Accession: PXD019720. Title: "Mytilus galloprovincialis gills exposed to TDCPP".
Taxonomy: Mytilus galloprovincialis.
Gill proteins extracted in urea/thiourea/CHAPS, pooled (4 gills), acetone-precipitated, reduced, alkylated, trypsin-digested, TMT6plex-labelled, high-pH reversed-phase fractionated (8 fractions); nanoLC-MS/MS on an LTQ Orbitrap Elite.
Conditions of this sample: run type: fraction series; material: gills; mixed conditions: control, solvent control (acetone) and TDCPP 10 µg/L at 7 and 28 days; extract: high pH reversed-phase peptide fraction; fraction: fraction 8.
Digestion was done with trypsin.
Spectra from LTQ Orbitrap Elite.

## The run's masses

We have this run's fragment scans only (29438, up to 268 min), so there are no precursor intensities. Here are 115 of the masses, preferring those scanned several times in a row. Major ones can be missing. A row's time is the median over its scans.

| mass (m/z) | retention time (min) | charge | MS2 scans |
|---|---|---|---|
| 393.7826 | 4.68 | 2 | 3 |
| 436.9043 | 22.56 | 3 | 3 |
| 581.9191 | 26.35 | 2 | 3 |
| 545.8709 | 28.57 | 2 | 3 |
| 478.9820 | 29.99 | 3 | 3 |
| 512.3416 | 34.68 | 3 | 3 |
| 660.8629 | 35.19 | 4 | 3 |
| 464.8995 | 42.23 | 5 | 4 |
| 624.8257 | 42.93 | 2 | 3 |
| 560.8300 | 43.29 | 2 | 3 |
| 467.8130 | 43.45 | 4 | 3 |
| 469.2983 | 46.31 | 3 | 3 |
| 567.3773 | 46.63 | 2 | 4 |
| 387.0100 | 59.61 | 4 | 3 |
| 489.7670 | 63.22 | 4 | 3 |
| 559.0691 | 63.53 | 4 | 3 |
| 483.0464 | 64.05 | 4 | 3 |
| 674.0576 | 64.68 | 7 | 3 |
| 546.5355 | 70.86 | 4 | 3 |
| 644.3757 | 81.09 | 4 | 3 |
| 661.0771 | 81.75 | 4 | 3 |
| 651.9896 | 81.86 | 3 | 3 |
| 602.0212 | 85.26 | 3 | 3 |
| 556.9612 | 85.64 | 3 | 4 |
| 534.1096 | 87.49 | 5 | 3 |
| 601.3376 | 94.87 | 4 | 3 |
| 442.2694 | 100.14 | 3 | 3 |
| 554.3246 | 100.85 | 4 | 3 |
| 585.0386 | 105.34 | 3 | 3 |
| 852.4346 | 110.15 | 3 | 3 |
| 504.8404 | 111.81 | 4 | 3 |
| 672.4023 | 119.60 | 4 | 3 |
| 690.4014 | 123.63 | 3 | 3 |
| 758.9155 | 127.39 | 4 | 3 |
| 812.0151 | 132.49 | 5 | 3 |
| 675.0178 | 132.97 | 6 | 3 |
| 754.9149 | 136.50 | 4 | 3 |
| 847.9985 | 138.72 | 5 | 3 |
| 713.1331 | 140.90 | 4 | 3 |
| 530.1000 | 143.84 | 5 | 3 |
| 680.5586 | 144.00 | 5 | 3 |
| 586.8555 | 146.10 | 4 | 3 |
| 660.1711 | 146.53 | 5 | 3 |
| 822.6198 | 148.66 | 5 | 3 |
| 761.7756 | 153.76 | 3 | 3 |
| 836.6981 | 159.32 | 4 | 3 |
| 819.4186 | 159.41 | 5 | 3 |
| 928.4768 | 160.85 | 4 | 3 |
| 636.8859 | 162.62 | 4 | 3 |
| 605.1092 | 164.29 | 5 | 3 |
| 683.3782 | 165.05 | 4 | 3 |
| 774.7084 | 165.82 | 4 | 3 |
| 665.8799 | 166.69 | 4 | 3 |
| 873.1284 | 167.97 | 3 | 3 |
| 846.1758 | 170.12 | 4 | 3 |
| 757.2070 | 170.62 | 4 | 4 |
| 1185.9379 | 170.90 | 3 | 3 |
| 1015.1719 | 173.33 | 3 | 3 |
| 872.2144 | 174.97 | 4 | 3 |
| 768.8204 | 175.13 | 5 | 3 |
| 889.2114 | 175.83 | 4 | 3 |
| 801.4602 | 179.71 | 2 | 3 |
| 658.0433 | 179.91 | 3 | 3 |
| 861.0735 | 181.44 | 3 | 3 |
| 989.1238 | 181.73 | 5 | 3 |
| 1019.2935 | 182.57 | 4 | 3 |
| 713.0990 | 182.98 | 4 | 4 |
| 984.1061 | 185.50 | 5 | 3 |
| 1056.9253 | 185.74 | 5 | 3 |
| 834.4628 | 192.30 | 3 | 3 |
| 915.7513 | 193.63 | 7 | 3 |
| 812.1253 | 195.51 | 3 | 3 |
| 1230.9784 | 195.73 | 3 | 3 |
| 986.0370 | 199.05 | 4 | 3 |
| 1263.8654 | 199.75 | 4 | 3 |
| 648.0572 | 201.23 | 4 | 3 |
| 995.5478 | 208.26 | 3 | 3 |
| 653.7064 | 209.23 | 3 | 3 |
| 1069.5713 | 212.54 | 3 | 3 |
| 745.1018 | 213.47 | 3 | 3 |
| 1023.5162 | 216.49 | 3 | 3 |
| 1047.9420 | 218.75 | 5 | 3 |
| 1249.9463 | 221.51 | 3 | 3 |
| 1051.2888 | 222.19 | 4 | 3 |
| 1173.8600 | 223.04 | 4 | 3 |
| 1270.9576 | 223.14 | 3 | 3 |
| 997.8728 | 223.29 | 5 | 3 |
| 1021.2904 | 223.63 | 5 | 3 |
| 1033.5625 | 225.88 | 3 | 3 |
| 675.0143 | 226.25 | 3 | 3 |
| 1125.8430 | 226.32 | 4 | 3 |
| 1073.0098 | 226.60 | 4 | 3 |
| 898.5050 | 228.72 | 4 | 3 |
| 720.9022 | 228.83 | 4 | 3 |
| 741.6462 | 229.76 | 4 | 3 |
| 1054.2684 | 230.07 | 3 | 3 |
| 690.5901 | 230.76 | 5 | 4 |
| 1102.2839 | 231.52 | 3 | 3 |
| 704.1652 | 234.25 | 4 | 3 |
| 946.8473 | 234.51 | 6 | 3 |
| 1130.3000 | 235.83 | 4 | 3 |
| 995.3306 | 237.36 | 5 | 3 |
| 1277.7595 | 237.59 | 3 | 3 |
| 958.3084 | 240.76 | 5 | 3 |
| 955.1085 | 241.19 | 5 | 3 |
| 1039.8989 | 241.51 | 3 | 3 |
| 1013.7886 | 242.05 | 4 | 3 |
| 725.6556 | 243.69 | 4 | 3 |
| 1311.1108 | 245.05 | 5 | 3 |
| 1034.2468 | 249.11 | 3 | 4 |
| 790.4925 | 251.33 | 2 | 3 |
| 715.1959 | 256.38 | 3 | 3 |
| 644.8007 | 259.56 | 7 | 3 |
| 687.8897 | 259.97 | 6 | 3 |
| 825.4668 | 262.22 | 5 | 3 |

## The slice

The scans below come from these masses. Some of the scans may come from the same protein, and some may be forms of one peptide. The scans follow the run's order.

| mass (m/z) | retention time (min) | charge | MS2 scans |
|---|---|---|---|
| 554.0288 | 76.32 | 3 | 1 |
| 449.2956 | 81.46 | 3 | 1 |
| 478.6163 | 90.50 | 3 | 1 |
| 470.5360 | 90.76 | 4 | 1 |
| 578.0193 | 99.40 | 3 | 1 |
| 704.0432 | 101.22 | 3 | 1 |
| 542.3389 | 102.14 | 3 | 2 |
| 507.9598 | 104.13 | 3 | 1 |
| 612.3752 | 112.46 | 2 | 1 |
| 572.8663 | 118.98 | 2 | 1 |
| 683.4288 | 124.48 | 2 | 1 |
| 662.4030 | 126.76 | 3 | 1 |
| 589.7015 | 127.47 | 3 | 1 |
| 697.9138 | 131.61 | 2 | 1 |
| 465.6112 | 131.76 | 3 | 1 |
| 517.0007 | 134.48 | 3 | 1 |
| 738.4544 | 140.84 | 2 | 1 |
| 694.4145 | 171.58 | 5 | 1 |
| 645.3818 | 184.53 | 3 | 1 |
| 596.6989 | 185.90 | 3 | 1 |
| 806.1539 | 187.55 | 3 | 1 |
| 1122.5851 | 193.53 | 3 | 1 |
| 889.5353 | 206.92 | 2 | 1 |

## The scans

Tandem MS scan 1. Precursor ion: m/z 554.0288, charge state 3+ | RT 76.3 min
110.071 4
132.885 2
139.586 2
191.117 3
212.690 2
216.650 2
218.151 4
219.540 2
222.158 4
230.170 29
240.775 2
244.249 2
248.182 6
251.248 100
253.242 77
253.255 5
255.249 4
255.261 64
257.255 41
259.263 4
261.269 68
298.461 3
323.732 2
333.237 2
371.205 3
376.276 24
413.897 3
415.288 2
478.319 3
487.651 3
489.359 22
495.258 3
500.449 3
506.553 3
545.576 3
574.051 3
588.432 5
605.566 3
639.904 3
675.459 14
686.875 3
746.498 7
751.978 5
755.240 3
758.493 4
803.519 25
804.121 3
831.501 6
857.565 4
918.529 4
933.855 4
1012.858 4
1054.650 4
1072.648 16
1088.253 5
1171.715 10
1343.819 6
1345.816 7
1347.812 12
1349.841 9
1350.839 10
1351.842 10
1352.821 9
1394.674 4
Hits:
- (tmt)-K(tmt)GNVGASVIK(tmt) [99%]
Annotated peaks:
- cleaved tag, 230.17
- y6, 803.52
- y1, 376.28
- y2, 489.36
- b7, 1072.65
- y4, 675.46
- b8, 1171.72
- y5, 746.50
- y3, 588.43
- b3, 758.49
- b4, 857.57
- b7-H2O, 1054.65

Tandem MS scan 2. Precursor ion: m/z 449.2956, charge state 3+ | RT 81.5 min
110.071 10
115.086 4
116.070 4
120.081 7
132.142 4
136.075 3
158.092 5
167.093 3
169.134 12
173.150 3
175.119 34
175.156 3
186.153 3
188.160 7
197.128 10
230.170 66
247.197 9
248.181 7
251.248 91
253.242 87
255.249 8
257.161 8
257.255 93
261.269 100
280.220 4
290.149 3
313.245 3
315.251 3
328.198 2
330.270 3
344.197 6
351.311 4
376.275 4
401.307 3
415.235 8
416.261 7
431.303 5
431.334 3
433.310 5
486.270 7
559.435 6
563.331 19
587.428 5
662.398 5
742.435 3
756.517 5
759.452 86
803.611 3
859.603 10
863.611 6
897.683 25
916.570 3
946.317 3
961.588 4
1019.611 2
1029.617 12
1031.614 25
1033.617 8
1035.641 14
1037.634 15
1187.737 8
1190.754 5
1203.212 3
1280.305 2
Hits:
- (tmt)-K(tmt)PVFAAVR [99%]
Annotated peaks:
- y7, 759.45
- cleaved tag, 230.17
- y1, 175.12
- y5, 563.33
- y2-NH3, 257.16
- int PVFA, 415.24
- y4, 416.26
- imm(F), 120.08
- int PVFAA, 486.27
- a1, 559.44
- int PVF, 344.20
- y1-NH3, 158.09
- y6, 662.40
- b1, 587.43
- int FAA, 290.15
- y3-NH3, 328.20

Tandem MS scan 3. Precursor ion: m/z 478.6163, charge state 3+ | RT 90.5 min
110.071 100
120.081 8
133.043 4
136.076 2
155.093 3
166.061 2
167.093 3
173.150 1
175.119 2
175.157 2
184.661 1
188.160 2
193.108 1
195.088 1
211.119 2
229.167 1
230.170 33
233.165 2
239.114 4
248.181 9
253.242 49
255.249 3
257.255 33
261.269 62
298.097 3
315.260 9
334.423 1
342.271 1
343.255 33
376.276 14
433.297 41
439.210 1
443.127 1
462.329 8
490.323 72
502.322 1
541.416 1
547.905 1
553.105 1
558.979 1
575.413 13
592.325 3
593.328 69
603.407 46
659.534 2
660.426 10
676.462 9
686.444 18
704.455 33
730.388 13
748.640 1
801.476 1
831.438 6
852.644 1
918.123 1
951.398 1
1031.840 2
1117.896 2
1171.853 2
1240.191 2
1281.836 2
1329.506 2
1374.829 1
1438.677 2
Hits:
- (tmt)-LFITHC(cam)GK(tmt) [99%]
Annotated peaks:
- imm(H), 110.07
- b2, 490.32
- y3, 593.33
- b3, 603.41
- y2, 433.30
- cleaved tag, 230.17
- b1, 343.26
- b4, 704.46
- b4-H2O, 686.44
- y1, 376.28
- y4, 730.39
- a3, 575.41
- a4, 676.46
- a1, 315.26
- imm(F), 120.08
- a2, 462.33
- y5, 831.44
- int TH, 239.11
- imm(C(cam)), 133.04
- int HC(cam), 298.10
- int TH-CO, 211.12

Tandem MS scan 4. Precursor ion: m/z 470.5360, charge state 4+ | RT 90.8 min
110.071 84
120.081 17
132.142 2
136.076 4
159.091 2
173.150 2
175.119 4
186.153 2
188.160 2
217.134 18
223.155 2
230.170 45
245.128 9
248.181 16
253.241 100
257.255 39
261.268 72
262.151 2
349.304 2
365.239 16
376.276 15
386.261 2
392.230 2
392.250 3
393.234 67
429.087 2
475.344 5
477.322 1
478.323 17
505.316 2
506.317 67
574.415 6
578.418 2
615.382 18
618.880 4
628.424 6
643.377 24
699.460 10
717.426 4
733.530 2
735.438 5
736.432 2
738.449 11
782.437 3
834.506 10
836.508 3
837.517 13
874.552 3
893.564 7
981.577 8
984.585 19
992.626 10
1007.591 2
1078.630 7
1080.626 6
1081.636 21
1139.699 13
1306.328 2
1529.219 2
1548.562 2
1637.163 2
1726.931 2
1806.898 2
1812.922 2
Hits:
- (tmt)-YLHPFVC(cam)K(tmt)K(tmt) [99%]
Annotated peaks:
- imm(H), 110.07
- b1, 393.23
- b2, 506.32
- cleaved tag, 230.17
- b3, 643.38
- int PF-CO, 217.13
- a3, 615.38
- imm(F), 120.08
- a2, 478.32
- a1, 365.24
- y1, 376.28
- y5, 1139.70
- y4, 992.63
- int PF, 245.13
- y3, 893.56
- y8-NH3++, 735.44
- imm(Y), 136.08
- y6++, 618.88
- y2, 733.53

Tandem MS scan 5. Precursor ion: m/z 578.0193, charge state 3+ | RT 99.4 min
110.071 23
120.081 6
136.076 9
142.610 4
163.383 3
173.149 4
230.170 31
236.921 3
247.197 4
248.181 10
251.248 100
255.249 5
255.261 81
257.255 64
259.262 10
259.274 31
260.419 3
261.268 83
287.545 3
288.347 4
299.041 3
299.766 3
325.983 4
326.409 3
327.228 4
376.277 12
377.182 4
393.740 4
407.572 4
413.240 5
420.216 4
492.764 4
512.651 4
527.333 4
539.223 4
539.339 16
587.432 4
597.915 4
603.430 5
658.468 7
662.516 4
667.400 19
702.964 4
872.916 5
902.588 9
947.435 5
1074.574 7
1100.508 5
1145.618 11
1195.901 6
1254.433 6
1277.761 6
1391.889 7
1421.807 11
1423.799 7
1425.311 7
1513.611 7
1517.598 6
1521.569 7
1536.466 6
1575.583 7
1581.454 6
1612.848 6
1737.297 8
Hits:
- (tmt)-K(tmt)ALMYQYK(tmt) [90%]
Annotated peaks:
- cleaved tag, 230.17
- y3, 667.40
- y2, 539.34
- y1, 376.28
- y7, 1145.62
- imm(Y), 136.08
- b4, 902.59
- y6, 1074.57
- b2, 658.47
- b1, 587.43

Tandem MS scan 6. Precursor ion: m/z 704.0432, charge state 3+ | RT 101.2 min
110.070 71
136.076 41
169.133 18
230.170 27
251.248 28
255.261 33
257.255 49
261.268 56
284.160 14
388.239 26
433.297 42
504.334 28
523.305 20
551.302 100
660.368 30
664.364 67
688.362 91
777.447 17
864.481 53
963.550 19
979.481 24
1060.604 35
Hits:
- (tmt)-ASYHYQAPVSLC(cam)AGK(tmt) [99%]
Annotated peaks:
- b3, 551.30
- b4, 688.36
- imm(H), 110.07
- y4, 664.36
- y6, 864.48
- y2, 433.30
- imm(Y), 136.08
- y8, 1060.60
- a4, 660.37
- y3, 504.33
- cleaved tag, 230.17
- b2, 388.24
- b6, 979.48
- a3, 523.31
- y7, 963.55
- y5, 777.45
- int PVS, 284.16

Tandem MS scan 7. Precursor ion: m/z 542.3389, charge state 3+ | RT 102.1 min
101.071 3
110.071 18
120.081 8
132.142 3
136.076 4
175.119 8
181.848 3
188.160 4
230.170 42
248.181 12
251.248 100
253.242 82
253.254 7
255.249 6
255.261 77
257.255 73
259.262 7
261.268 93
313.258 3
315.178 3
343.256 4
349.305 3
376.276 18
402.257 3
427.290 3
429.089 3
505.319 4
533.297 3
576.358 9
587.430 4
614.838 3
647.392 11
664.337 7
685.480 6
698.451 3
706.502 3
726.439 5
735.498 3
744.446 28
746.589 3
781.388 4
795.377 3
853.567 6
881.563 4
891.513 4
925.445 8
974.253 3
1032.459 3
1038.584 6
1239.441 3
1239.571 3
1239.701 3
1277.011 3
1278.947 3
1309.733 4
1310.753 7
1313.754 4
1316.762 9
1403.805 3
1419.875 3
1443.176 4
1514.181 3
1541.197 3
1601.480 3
Hits:
- (tmt)-K(tmt)FFPAAEK(tmt) [90%]
Annotated peaks:
- cleaved tag, 230.17
- y5, 744.45
- y1, 376.28
- y4, 647.39
- y3, 576.36
- imm(F), 120.08
- y7, 1038.58
- a3, 853.57
- y5-H2O, 726.44
- y6, 891.51
- y2, 505.32
- b3, 881.56
- b1, 587.43
- a2, 706.50

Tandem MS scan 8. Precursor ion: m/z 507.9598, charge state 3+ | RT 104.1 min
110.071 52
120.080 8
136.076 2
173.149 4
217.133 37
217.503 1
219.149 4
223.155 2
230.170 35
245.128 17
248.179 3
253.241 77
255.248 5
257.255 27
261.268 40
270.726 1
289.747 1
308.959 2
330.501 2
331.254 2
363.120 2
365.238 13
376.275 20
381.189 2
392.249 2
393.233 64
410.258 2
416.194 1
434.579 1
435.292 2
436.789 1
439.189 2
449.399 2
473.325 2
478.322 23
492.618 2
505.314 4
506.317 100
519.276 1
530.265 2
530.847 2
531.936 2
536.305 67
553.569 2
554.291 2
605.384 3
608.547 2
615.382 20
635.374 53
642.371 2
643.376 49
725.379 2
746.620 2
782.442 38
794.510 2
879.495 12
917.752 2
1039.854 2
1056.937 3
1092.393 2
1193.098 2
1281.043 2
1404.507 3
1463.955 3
Compared with scan 4, this peptide measures about 357.26 Da lighter. Recurring here: that scan's b1, b2, b3 and y1. Moved by the same mass: that scan's y3 to 536.31 (y2 here), y4 to 635.37 (y3 here), y5 to 782.44 (y4 here).
Hits:
- (tmt)-YLHPFVC(cam)K(tmt) [99%]
Annotated peaks:
- b2, 506.32
- y2, 536.31
- b1, 393.23
- y3, 635.37
- imm(H), 110.07
- b3, 643.38
- y4, 782.44
- int PF-CO, 217.13
- cleaved tag, 230.17
- a2, 478.32
- a3, 615.38
- y1, 376.28
- int PF, 245.13
- a1, 365.24
- y5, 879.50
- imm(F), 120.08
- imm(Y), 136.08
- y2-NH3, 519.28

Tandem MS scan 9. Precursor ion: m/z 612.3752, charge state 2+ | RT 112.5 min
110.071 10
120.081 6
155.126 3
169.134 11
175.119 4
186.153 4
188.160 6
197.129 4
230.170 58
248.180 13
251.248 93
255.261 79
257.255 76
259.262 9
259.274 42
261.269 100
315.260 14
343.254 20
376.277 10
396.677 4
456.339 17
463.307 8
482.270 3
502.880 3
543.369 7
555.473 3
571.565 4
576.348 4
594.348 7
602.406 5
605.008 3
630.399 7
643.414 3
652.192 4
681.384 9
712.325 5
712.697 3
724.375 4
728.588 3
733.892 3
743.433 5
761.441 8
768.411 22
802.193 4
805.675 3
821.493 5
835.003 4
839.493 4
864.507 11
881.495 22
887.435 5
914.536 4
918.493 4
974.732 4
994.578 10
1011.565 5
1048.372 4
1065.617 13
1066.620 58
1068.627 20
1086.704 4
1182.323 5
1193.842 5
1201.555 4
Hits:
- (tmt)-ILSSMSK(tmt) [99%]
Annotated peaks:
- cleaved tag, 230.17
- y5, 768.41
- y6, 881.50
- b1, 343.25
- b2, 456.34
- a1, 315.26
- y1, 376.28
- y4, 681.38
- b5, 761.44
- y2, 463.31
- b3, 543.37
- b4, 630.40
- y3, 594.35
- a4, 602.41
- b5-H2O, 743.43

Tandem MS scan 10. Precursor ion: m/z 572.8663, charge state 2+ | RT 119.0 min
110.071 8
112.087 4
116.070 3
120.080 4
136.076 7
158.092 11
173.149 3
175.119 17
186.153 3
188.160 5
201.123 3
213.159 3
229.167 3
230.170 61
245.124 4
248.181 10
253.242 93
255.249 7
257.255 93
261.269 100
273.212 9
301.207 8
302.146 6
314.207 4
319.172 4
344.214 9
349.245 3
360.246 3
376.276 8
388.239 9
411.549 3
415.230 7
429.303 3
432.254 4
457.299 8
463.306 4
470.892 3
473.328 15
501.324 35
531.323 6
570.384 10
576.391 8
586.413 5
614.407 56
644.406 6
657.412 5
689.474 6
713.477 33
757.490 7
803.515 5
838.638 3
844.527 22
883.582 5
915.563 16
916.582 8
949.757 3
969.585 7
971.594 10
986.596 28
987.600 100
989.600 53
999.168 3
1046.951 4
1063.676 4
Hits:
- (tmt)-ASLIVLGSR [99%]
Annotated peaks:
- cleaved tag, 230.17
- b4, 614.41
- b3, 501.32
- b5, 713.48
- y8, 844.53
- y1, 175.12
- a3, 473.33
- y1-NH3, 158.09
- a1, 273.21
- b2, 388.24
- b1, 301.21
- y4-NH3, 415.23
- y7, 757.49
- y5, 531.32
- y6, 644.41
- y3-NH3, 302.15
- b7, 883.58
- a4, 586.41
- y3, 319.17
- y4, 432.25
- int SLI, 314.21
- y2-NH3, 245.12
- imm(R-NH3), 112.09
- a2, 360.25

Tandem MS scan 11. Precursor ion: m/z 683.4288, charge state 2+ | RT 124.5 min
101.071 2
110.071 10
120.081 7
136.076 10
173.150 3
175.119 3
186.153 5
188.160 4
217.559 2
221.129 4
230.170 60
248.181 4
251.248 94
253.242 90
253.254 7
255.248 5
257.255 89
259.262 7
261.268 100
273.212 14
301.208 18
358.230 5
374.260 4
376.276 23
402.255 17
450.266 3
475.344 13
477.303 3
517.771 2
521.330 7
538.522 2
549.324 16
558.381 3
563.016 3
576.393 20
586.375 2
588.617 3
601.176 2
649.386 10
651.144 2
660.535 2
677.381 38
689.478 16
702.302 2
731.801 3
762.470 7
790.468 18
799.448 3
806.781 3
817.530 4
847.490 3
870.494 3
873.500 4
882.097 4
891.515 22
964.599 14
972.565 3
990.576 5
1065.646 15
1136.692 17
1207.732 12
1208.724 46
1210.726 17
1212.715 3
Hits:
- (tmt)-ATFQLTVK(tmt) [99%]
Annotated peaks:
- cleaved tag, 230.17
- b4, 677.38
- y1, 376.28
- b6, 891.52
- y3, 576.39
- b5, 790.47
- b1, 301.21
- b2, 402.26
- y4, 689.48
- b3, 549.32
- y7, 1065.65
- a1, 273.21
- y6, 964.60
- y2, 475.34
- a4, 649.39
- imm(F), 120.08
- a3, 521.33
- a5, 762.47
- b7, 990.58
- b6-H2O, 873.50
- y5, 817.53
- a2, 374.26
- b7-H2O, 972.57
- y3-H2O, 558.38
- imm(Q), 101.07

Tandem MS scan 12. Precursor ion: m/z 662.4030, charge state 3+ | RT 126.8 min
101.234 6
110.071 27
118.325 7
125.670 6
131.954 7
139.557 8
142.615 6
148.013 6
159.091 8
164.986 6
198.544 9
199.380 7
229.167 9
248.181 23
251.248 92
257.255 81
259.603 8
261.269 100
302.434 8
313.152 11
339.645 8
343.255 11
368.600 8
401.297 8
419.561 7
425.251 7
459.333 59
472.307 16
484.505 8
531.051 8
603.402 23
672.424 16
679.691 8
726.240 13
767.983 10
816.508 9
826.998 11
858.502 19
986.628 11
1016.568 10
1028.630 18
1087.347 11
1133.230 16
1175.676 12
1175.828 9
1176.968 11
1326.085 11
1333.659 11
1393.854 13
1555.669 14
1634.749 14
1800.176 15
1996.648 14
Hits:
- NK(tmt)VTWVPNTINLK(tmt) [80%]
Annotated peaks:
- y3, 603.40
- b5, 858.50
- y7, 1028.63
- b4, 672.42
- b2, 472.31
- imm(W), 159.09

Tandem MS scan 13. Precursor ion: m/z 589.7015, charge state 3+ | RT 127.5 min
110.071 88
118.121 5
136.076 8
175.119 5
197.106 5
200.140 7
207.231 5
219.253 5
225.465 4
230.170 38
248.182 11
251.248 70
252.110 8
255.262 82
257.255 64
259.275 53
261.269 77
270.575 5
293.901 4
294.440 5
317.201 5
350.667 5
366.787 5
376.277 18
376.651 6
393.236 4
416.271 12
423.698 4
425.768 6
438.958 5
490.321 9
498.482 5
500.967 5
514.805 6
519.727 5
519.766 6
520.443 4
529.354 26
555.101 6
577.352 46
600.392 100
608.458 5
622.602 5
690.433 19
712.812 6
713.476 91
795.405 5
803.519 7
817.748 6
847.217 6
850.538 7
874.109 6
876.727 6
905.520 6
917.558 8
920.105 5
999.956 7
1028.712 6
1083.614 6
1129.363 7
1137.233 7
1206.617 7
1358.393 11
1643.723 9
Hits:
- (tmt)-SVIALHNLISNK(tmt) [99%]
Annotated peaks:
- b4, 600.39
- b5, 713.48
- imm(H), 110.07
- y3, 577.35
- cleaved tag, 230.17
- b3, 529.35
- y4, 690.43
- y1, 376.28
- b2, 416.27
- y2, 490.32
- y6, 917.56
- int HN, 252.11
- y5, 803.52
- b6, 850.54
- b6++, 425.77
- b1, 317.20

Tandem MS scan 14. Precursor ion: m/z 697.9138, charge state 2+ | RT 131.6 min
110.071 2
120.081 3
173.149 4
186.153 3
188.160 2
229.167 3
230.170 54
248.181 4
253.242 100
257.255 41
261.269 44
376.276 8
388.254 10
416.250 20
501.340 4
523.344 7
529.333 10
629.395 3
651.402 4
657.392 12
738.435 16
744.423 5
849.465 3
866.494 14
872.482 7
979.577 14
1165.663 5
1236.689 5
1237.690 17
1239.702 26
Hits:
- (tmt)-WLQSQFK(tmt) [99%]
Annotated peaks:
- cleaved tag, 230.17
- b1, 416.25
- y4, 738.44
- y6, 979.58
- y5, 866.49
- b3, 657.39
- a1, 388.25
- b2, 529.33
- y1, 376.28
- b5, 872.48
- y2, 523.34
- b4, 744.42
- y3, 651.40
- a2, 501.34
- y5-NH3, 849.47
- a3, 629.40
- imm(F), 120.08

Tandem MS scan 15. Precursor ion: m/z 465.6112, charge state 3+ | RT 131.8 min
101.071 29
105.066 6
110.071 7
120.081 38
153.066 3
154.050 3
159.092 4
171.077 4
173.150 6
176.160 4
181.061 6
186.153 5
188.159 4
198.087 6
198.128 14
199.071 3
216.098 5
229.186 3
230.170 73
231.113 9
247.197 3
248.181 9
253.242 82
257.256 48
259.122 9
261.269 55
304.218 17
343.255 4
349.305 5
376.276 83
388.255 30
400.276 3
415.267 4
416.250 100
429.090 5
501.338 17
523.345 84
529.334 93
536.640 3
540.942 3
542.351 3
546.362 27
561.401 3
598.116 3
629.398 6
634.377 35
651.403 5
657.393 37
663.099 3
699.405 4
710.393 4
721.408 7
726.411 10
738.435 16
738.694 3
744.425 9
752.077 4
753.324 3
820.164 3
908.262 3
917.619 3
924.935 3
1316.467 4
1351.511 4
Same neutral mass as scan 14, at another charge and at about the same time. Shared peaks include scan 14's b1, b2, b3, b4, y1, y2, y3 and y4.
Hits:
- (tmt)-WLQSQFK(tmt) [99%]
Annotated peaks:
- b1, 416.25
- b2, 529.33
- y2, 523.35
- y1, 376.28
- cleaved tag, 230.17
- imm(F), 120.08
- b3, 657.39
- y3-NH3, 634.38
- a1, 388.26
- imm(Q), 101.07
- a2, 501.34
- y4, 738.44
- b4-H2O, 726.41
- b4, 744.43
- y4-NH3, 721.41
- int QS-H2O, 198.09
- a3, 629.40
- y3, 651.40
- int QS, 216.10
- imm(W), 159.09

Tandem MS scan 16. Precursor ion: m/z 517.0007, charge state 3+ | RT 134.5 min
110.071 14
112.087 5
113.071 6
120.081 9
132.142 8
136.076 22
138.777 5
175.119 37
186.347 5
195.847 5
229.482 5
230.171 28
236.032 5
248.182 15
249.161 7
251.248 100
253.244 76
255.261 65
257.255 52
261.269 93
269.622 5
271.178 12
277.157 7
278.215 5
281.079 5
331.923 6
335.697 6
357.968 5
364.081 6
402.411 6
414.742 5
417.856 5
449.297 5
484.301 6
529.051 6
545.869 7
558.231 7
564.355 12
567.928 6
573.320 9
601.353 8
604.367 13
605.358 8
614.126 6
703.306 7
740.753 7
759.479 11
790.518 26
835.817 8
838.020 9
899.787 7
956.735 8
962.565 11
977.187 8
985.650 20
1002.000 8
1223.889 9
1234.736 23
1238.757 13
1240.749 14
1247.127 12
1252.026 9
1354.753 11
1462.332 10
Hits:
- (tmt)-K(tmt)GDIIYLLR [50%]
Annotated peaks:
- y1, 175.12
- cleaved tag, 230.17
- y6, 790.52
- imm(Y), 136.08
- b5, 985.65
- y2-NH3, 271.18
- y4, 564.36
- y8, 962.57
- b3, 759.48
- imm(R-NH3), 112.09

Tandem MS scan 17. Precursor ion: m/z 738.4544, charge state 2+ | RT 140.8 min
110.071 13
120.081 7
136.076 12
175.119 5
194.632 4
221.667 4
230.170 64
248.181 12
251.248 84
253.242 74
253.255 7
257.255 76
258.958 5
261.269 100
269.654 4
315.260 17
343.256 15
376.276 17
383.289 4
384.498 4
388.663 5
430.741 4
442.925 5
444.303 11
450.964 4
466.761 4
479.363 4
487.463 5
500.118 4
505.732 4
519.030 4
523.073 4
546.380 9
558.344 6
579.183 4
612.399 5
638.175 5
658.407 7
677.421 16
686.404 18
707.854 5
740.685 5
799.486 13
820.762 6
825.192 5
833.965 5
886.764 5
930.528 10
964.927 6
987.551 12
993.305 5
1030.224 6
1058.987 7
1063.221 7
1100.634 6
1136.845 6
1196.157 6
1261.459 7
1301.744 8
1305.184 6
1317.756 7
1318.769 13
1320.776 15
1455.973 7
Hits:
- (tmt)-ITNQLMGLK(tmt) [99%]
Annotated peaks:
- cleaved tag, 230.17
- b4, 686.40
- a1, 315.26
- y1, 376.28
- y4, 677.42
- b1, 343.26
- b5, 799.49
- b7, 987.55
- b2, 444.30
- b6, 930.53
- y3, 546.38
- a4, 658.41
- b8, 1100.63
- b3, 558.34

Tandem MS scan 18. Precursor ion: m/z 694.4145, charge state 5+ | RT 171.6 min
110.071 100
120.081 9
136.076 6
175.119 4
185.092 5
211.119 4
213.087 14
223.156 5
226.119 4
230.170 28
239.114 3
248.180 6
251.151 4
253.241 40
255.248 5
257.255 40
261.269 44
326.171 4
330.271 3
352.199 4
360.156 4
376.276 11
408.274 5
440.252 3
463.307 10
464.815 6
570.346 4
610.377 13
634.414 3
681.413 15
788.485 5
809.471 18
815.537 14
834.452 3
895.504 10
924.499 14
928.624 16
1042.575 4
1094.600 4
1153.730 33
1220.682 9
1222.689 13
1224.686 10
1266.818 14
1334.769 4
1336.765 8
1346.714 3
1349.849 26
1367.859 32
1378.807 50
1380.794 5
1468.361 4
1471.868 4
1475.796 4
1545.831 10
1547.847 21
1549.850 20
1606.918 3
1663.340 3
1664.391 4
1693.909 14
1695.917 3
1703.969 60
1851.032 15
Hits:
- (tmt)-IK(tmt)DLPQLTHLFPDIPK(tmt)DQAFSK(tmt) [99%]
Annotated peaks:
- imm(H), 110.07
- y11, 1703.97
- y8, 1378.81
- b6, 1153.73
- b8, 1367.86
- cleaved tag, 230.17
- b8-H2O, 1349.85
- y5, 809.47
- b4, 928.62
- y12, 1851.03
- y4, 681.41
- b3, 815.54
- y6, 924.50
- b7, 1266.82
- int PD, 213.09
- y3, 610.38
- y1, 376.28
- y2, 463.31
- int PDIPK(tmt)D, 895.50
- imm(F), 120.08
- b4++, 464.82
- b3++, 408.27
- int HL-CO, 223.16
- int PD-CO, 185.09
- int LTH, 352.20
- y14-NH3++, 1042.58
- int HL, 251.15
- int PQ, 226.12
- int DLP, 326.17
- int FPD, 360.16
- int TH-CO, 211.12
- int PK(tmt)D, 570.35
- int PQLT, 440.25
- y10, 1606.92
- int TH, 239.11

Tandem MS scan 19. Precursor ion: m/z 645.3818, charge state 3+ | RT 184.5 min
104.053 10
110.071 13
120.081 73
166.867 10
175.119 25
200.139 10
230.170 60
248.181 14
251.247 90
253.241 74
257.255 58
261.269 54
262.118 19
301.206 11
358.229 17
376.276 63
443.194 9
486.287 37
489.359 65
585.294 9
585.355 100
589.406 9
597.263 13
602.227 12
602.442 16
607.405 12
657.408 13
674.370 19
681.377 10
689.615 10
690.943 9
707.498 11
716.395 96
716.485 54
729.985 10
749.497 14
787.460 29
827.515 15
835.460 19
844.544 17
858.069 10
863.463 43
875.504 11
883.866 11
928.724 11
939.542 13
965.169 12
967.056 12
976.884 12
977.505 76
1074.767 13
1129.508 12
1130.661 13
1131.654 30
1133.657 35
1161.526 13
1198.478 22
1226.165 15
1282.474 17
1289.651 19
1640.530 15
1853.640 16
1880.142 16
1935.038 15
Hits:
- (tmt)-QQVMFNLQNLIK(tmt) [99%]
Annotated peaks:
- b3, 585.36
- b4, 716.40
- b6, 977.51
- imm(F), 120.08
- y2, 489.36
- y1, 376.28
- cleaved tag, 230.17
- y4, 716.49
- b5, 863.46
- b2, 486.29
- int FN, 262.12
- y5, 844.54
- b1, 358.23
- y3, 602.44
- y5-NH3, 827.52
- imm(M), 104.05

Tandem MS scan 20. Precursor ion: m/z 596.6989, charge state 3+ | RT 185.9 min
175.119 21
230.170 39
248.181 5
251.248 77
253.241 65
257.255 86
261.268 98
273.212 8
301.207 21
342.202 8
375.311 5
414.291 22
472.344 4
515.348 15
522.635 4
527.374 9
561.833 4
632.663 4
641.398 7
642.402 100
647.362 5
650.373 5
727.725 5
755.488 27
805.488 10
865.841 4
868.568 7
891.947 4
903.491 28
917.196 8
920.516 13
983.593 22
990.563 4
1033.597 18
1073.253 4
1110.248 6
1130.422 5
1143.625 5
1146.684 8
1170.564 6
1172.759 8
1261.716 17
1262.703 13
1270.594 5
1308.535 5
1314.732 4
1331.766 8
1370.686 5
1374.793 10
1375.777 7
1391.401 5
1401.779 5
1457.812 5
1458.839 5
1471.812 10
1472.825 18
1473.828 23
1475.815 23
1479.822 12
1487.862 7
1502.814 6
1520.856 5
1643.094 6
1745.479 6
Hits:
- (tmt)-AILDLIDC(cam)IK(tmt)R [99%]
Annotated peaks:
- b4, 642.40
- cleaved tag, 230.17
- y5-NH3, 903.49
- b5, 755.49
- b7, 983.59
- b2, 414.29
- y1, 175.12
- b1, 301.21
- y6, 1033.60
- y8, 1261.72
- y2-NH3, 515.35
- y5, 920.52
- y9, 1374.79
- y4, 805.49
- b3, 527.37
- a1, 273.21
- y7, 1146.68
- int ILD, 342.20
- b6, 868.57
- b8, 1143.63

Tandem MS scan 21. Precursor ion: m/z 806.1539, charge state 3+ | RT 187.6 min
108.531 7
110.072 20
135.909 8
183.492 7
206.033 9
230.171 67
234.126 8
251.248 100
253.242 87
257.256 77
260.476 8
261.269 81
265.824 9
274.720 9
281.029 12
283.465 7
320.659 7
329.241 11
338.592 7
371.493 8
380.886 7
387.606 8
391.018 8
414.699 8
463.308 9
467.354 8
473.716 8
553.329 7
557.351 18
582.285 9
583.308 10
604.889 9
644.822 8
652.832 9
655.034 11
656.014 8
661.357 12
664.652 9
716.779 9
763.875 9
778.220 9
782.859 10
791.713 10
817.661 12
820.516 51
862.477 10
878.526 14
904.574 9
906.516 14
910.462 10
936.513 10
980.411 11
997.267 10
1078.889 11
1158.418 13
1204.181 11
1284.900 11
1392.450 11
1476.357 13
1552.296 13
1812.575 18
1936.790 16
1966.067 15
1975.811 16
Hits:
- (tmt)-VLDTFTIGK(tmt)YPFLSK(tmt) [90%]
Annotated peaks:
- cleaved tag, 230.17
- y5, 820.52
- b3, 557.35
- a6, 878.53
- b6, 906.52
- b1, 329.24
- y2, 463.31

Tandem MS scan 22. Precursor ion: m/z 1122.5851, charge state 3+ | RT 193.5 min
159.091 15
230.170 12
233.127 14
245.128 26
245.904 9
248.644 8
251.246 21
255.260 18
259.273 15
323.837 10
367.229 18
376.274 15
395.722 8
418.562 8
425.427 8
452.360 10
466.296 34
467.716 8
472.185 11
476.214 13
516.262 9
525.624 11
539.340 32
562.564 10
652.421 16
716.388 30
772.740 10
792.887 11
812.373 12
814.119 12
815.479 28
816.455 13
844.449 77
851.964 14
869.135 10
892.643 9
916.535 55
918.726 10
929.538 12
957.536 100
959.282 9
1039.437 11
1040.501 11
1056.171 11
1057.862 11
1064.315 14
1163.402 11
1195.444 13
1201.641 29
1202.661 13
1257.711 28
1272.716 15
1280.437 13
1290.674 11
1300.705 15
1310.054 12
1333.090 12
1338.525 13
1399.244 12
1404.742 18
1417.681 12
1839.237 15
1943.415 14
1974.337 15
Hits:
- (tmt)-HVYSQLPFVWTNPYNTC(cam)ITYIYK(tmt) [99%]
Annotated peaks:
- b6, 957.54
- b5, 844.45
- y5, 916.54
- b2, 466.30
- y2, 539.34
- b4, 716.39
- b8, 1201.64
- y4, 815.48
- int PF, 245.13
- b1, 367.23
- y9, 1404.74
- y3, 652.42
- b9, 1300.71
- y1, 376.27
- imm(W), 159.09
- int TNPY, 476.21
- a5, 816.46
- a6, 929.54
- cleaved tag, 230.17
- y8, 1290.67

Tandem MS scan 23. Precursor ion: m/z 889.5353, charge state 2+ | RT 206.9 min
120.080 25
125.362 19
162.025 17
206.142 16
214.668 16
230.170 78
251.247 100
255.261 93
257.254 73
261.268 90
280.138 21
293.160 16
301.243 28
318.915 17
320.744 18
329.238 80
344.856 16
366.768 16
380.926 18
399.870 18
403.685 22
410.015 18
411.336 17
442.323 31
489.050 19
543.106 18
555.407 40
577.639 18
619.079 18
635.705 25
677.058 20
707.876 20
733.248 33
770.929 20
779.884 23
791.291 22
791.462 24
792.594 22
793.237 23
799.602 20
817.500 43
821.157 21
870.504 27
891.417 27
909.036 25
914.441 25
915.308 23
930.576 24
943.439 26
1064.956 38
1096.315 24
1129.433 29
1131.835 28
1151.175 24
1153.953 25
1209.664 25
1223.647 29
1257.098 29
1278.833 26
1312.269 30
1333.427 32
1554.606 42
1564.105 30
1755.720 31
Hits:
- (tmt)-VILFDIGSAAWK(tmt) [98%]
Annotated peaks:
- b1, 329.24
- cleaved tag, 230.17
- b5, 817.50
- b3, 555.41
- b2, 442.32
- y9, 1223.65
- a1, 301.24
- imm(F), 120.08
- y5, 791.46
- b6, 930.58

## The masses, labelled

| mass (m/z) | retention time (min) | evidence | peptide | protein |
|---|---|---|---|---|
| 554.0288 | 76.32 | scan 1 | (tmt)-K(tmt)GNVGASVIK(tmt) | Dynein axonemal intermediate chain 4 (A0A8B6H5P5) |
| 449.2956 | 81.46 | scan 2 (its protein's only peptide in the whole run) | (tmt)-K(tmt)PVFAAVR | Spectrin beta (A0A8B6ERW8) (rests on one peptide) |
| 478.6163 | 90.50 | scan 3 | (tmt)-LFITHC(cam)GK(tmt) | UDP-glucuronosyltransferase (A0A8B6BL29) |
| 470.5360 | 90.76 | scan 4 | (tmt)-YLHPFVC(cam)K(tmt)K(tmt) | C-type lectin domain-containing protein (A0A8B6HL76) |
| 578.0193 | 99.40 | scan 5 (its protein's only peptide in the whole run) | (tmt)-K(tmt)ALMYQYK(tmt) | Uncharacterized protein (A0A8B6F658) (rests on one peptide) |
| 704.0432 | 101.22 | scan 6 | (tmt)-ASYHYQAPVSLC(cam)AGK(tmt) | Ig-like domain-containing protein (A0A8B6F7C7) |
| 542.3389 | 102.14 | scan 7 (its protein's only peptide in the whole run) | (tmt)-K(tmt)FFPAAEK(tmt) | Uncharacterized protein (A0A8B6H1Z0) (rests on one peptide) |
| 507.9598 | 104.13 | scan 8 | (tmt)-YLHPFVC(cam)K(tmt) | C-type lectin domain-containing protein (A0A8B6HL76) |
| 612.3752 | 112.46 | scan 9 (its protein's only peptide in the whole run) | (tmt)-ILSSMSK(tmt) | Arf-GAP with Rho-GAP domain, ANK repeat and PH domain-containing protein 2 (A0A8B6EBX3) (rests on one peptide) |
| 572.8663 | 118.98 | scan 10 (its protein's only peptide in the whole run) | (tmt)-ASLIVLGSR | UspA domain-containing protein (A0A8B6G5T5) (rests on one peptide) |
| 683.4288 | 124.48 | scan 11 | (tmt)-ATFQLTVK(tmt) | Ig-like domain-containing protein (A0A8B6F7C7) |
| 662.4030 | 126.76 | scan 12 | NK(tmt)VTWVPNTINLK(tmt) (uncertain) | Ig-like domain-containing protein (A0A8B6F7C7), if the peptide is right |
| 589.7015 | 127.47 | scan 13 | (tmt)-SVIALHNLISNK(tmt) | 26S proteasome regulatory subunit N8 (A0A8B6GN58) |
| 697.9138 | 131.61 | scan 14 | (tmt)-WLQSQFK(tmt) | C-type lectin domain-containing protein (A0A8B6HL76) |
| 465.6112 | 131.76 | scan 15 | (tmt)-WLQSQFK(tmt) | C-type lectin domain-containing protein (A0A8B6HL76) |
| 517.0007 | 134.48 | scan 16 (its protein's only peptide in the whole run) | (tmt)-K(tmt)GDIIYLLR (uncertain) | Sorbin and SH3 domain containing 1 (A0A8B6EZ96), if the peptide is right (rests on one peptide) |
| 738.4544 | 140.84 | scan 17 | (tmt)-ITNQLMGLK(tmt) | 26S proteasome regulatory subunit N8 (A0A8B6GN58) |
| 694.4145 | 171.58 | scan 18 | (tmt)-IK(tmt)DLPQLTHLFPDIPK(tmt)DQAFSK(tmt) | Signal transducer and activator of transcription 5B (A0A8B6BH13) |
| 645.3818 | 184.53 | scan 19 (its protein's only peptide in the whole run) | (tmt)-QQVMFNLQNLIK(tmt) | Aldehyde dehydrogenase domain-containing protein (A0A8B6EUV2) (rests on one peptide) |
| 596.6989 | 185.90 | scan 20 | (tmt)-AILDLIDC(cam)IK(tmt)R | Plastin-3 (A0A8B6C763) |
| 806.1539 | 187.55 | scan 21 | (tmt)-VLDTFTIGK(tmt)YPFLSK(tmt) | Integrin alpha 9 (A0A8B6HJY6) |
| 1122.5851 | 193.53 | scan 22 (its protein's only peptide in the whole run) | (tmt)-HVYSQLPFVWTNPYNTC(cam)ITYIYK(tmt) | COI (rests on one peptide) |
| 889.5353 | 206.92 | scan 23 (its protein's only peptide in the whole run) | (tmt)-VILFDIGSAAWK(tmt) | Glycogen [starch] synthase (A0A8B6G054) (rests on one peptide) |

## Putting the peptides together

- Scans 4, 8, 14 and 15: 3 peptides of C-type lectin domain-containing protein (MGAL_10B070121, A0A8B6HL76). These scans cover residues 96-102 and 163-171 of its 265 residues.
- Scans 6 and 11: 2 peptides of Ig-like domain-containing protein (MGAL_10B019358, A0A8B6F7C7). These scans cover residues 7-21 and 121-128 of its 305 residues. Scan 12 may belong here too.
- Scans 13 and 17: 2 peptides of 26S proteasome regulatory subunit N8 (MGAL_10B046424, A0A8B6GN58). These scans cover residues 80-88 and 157-168 of its 222 residues.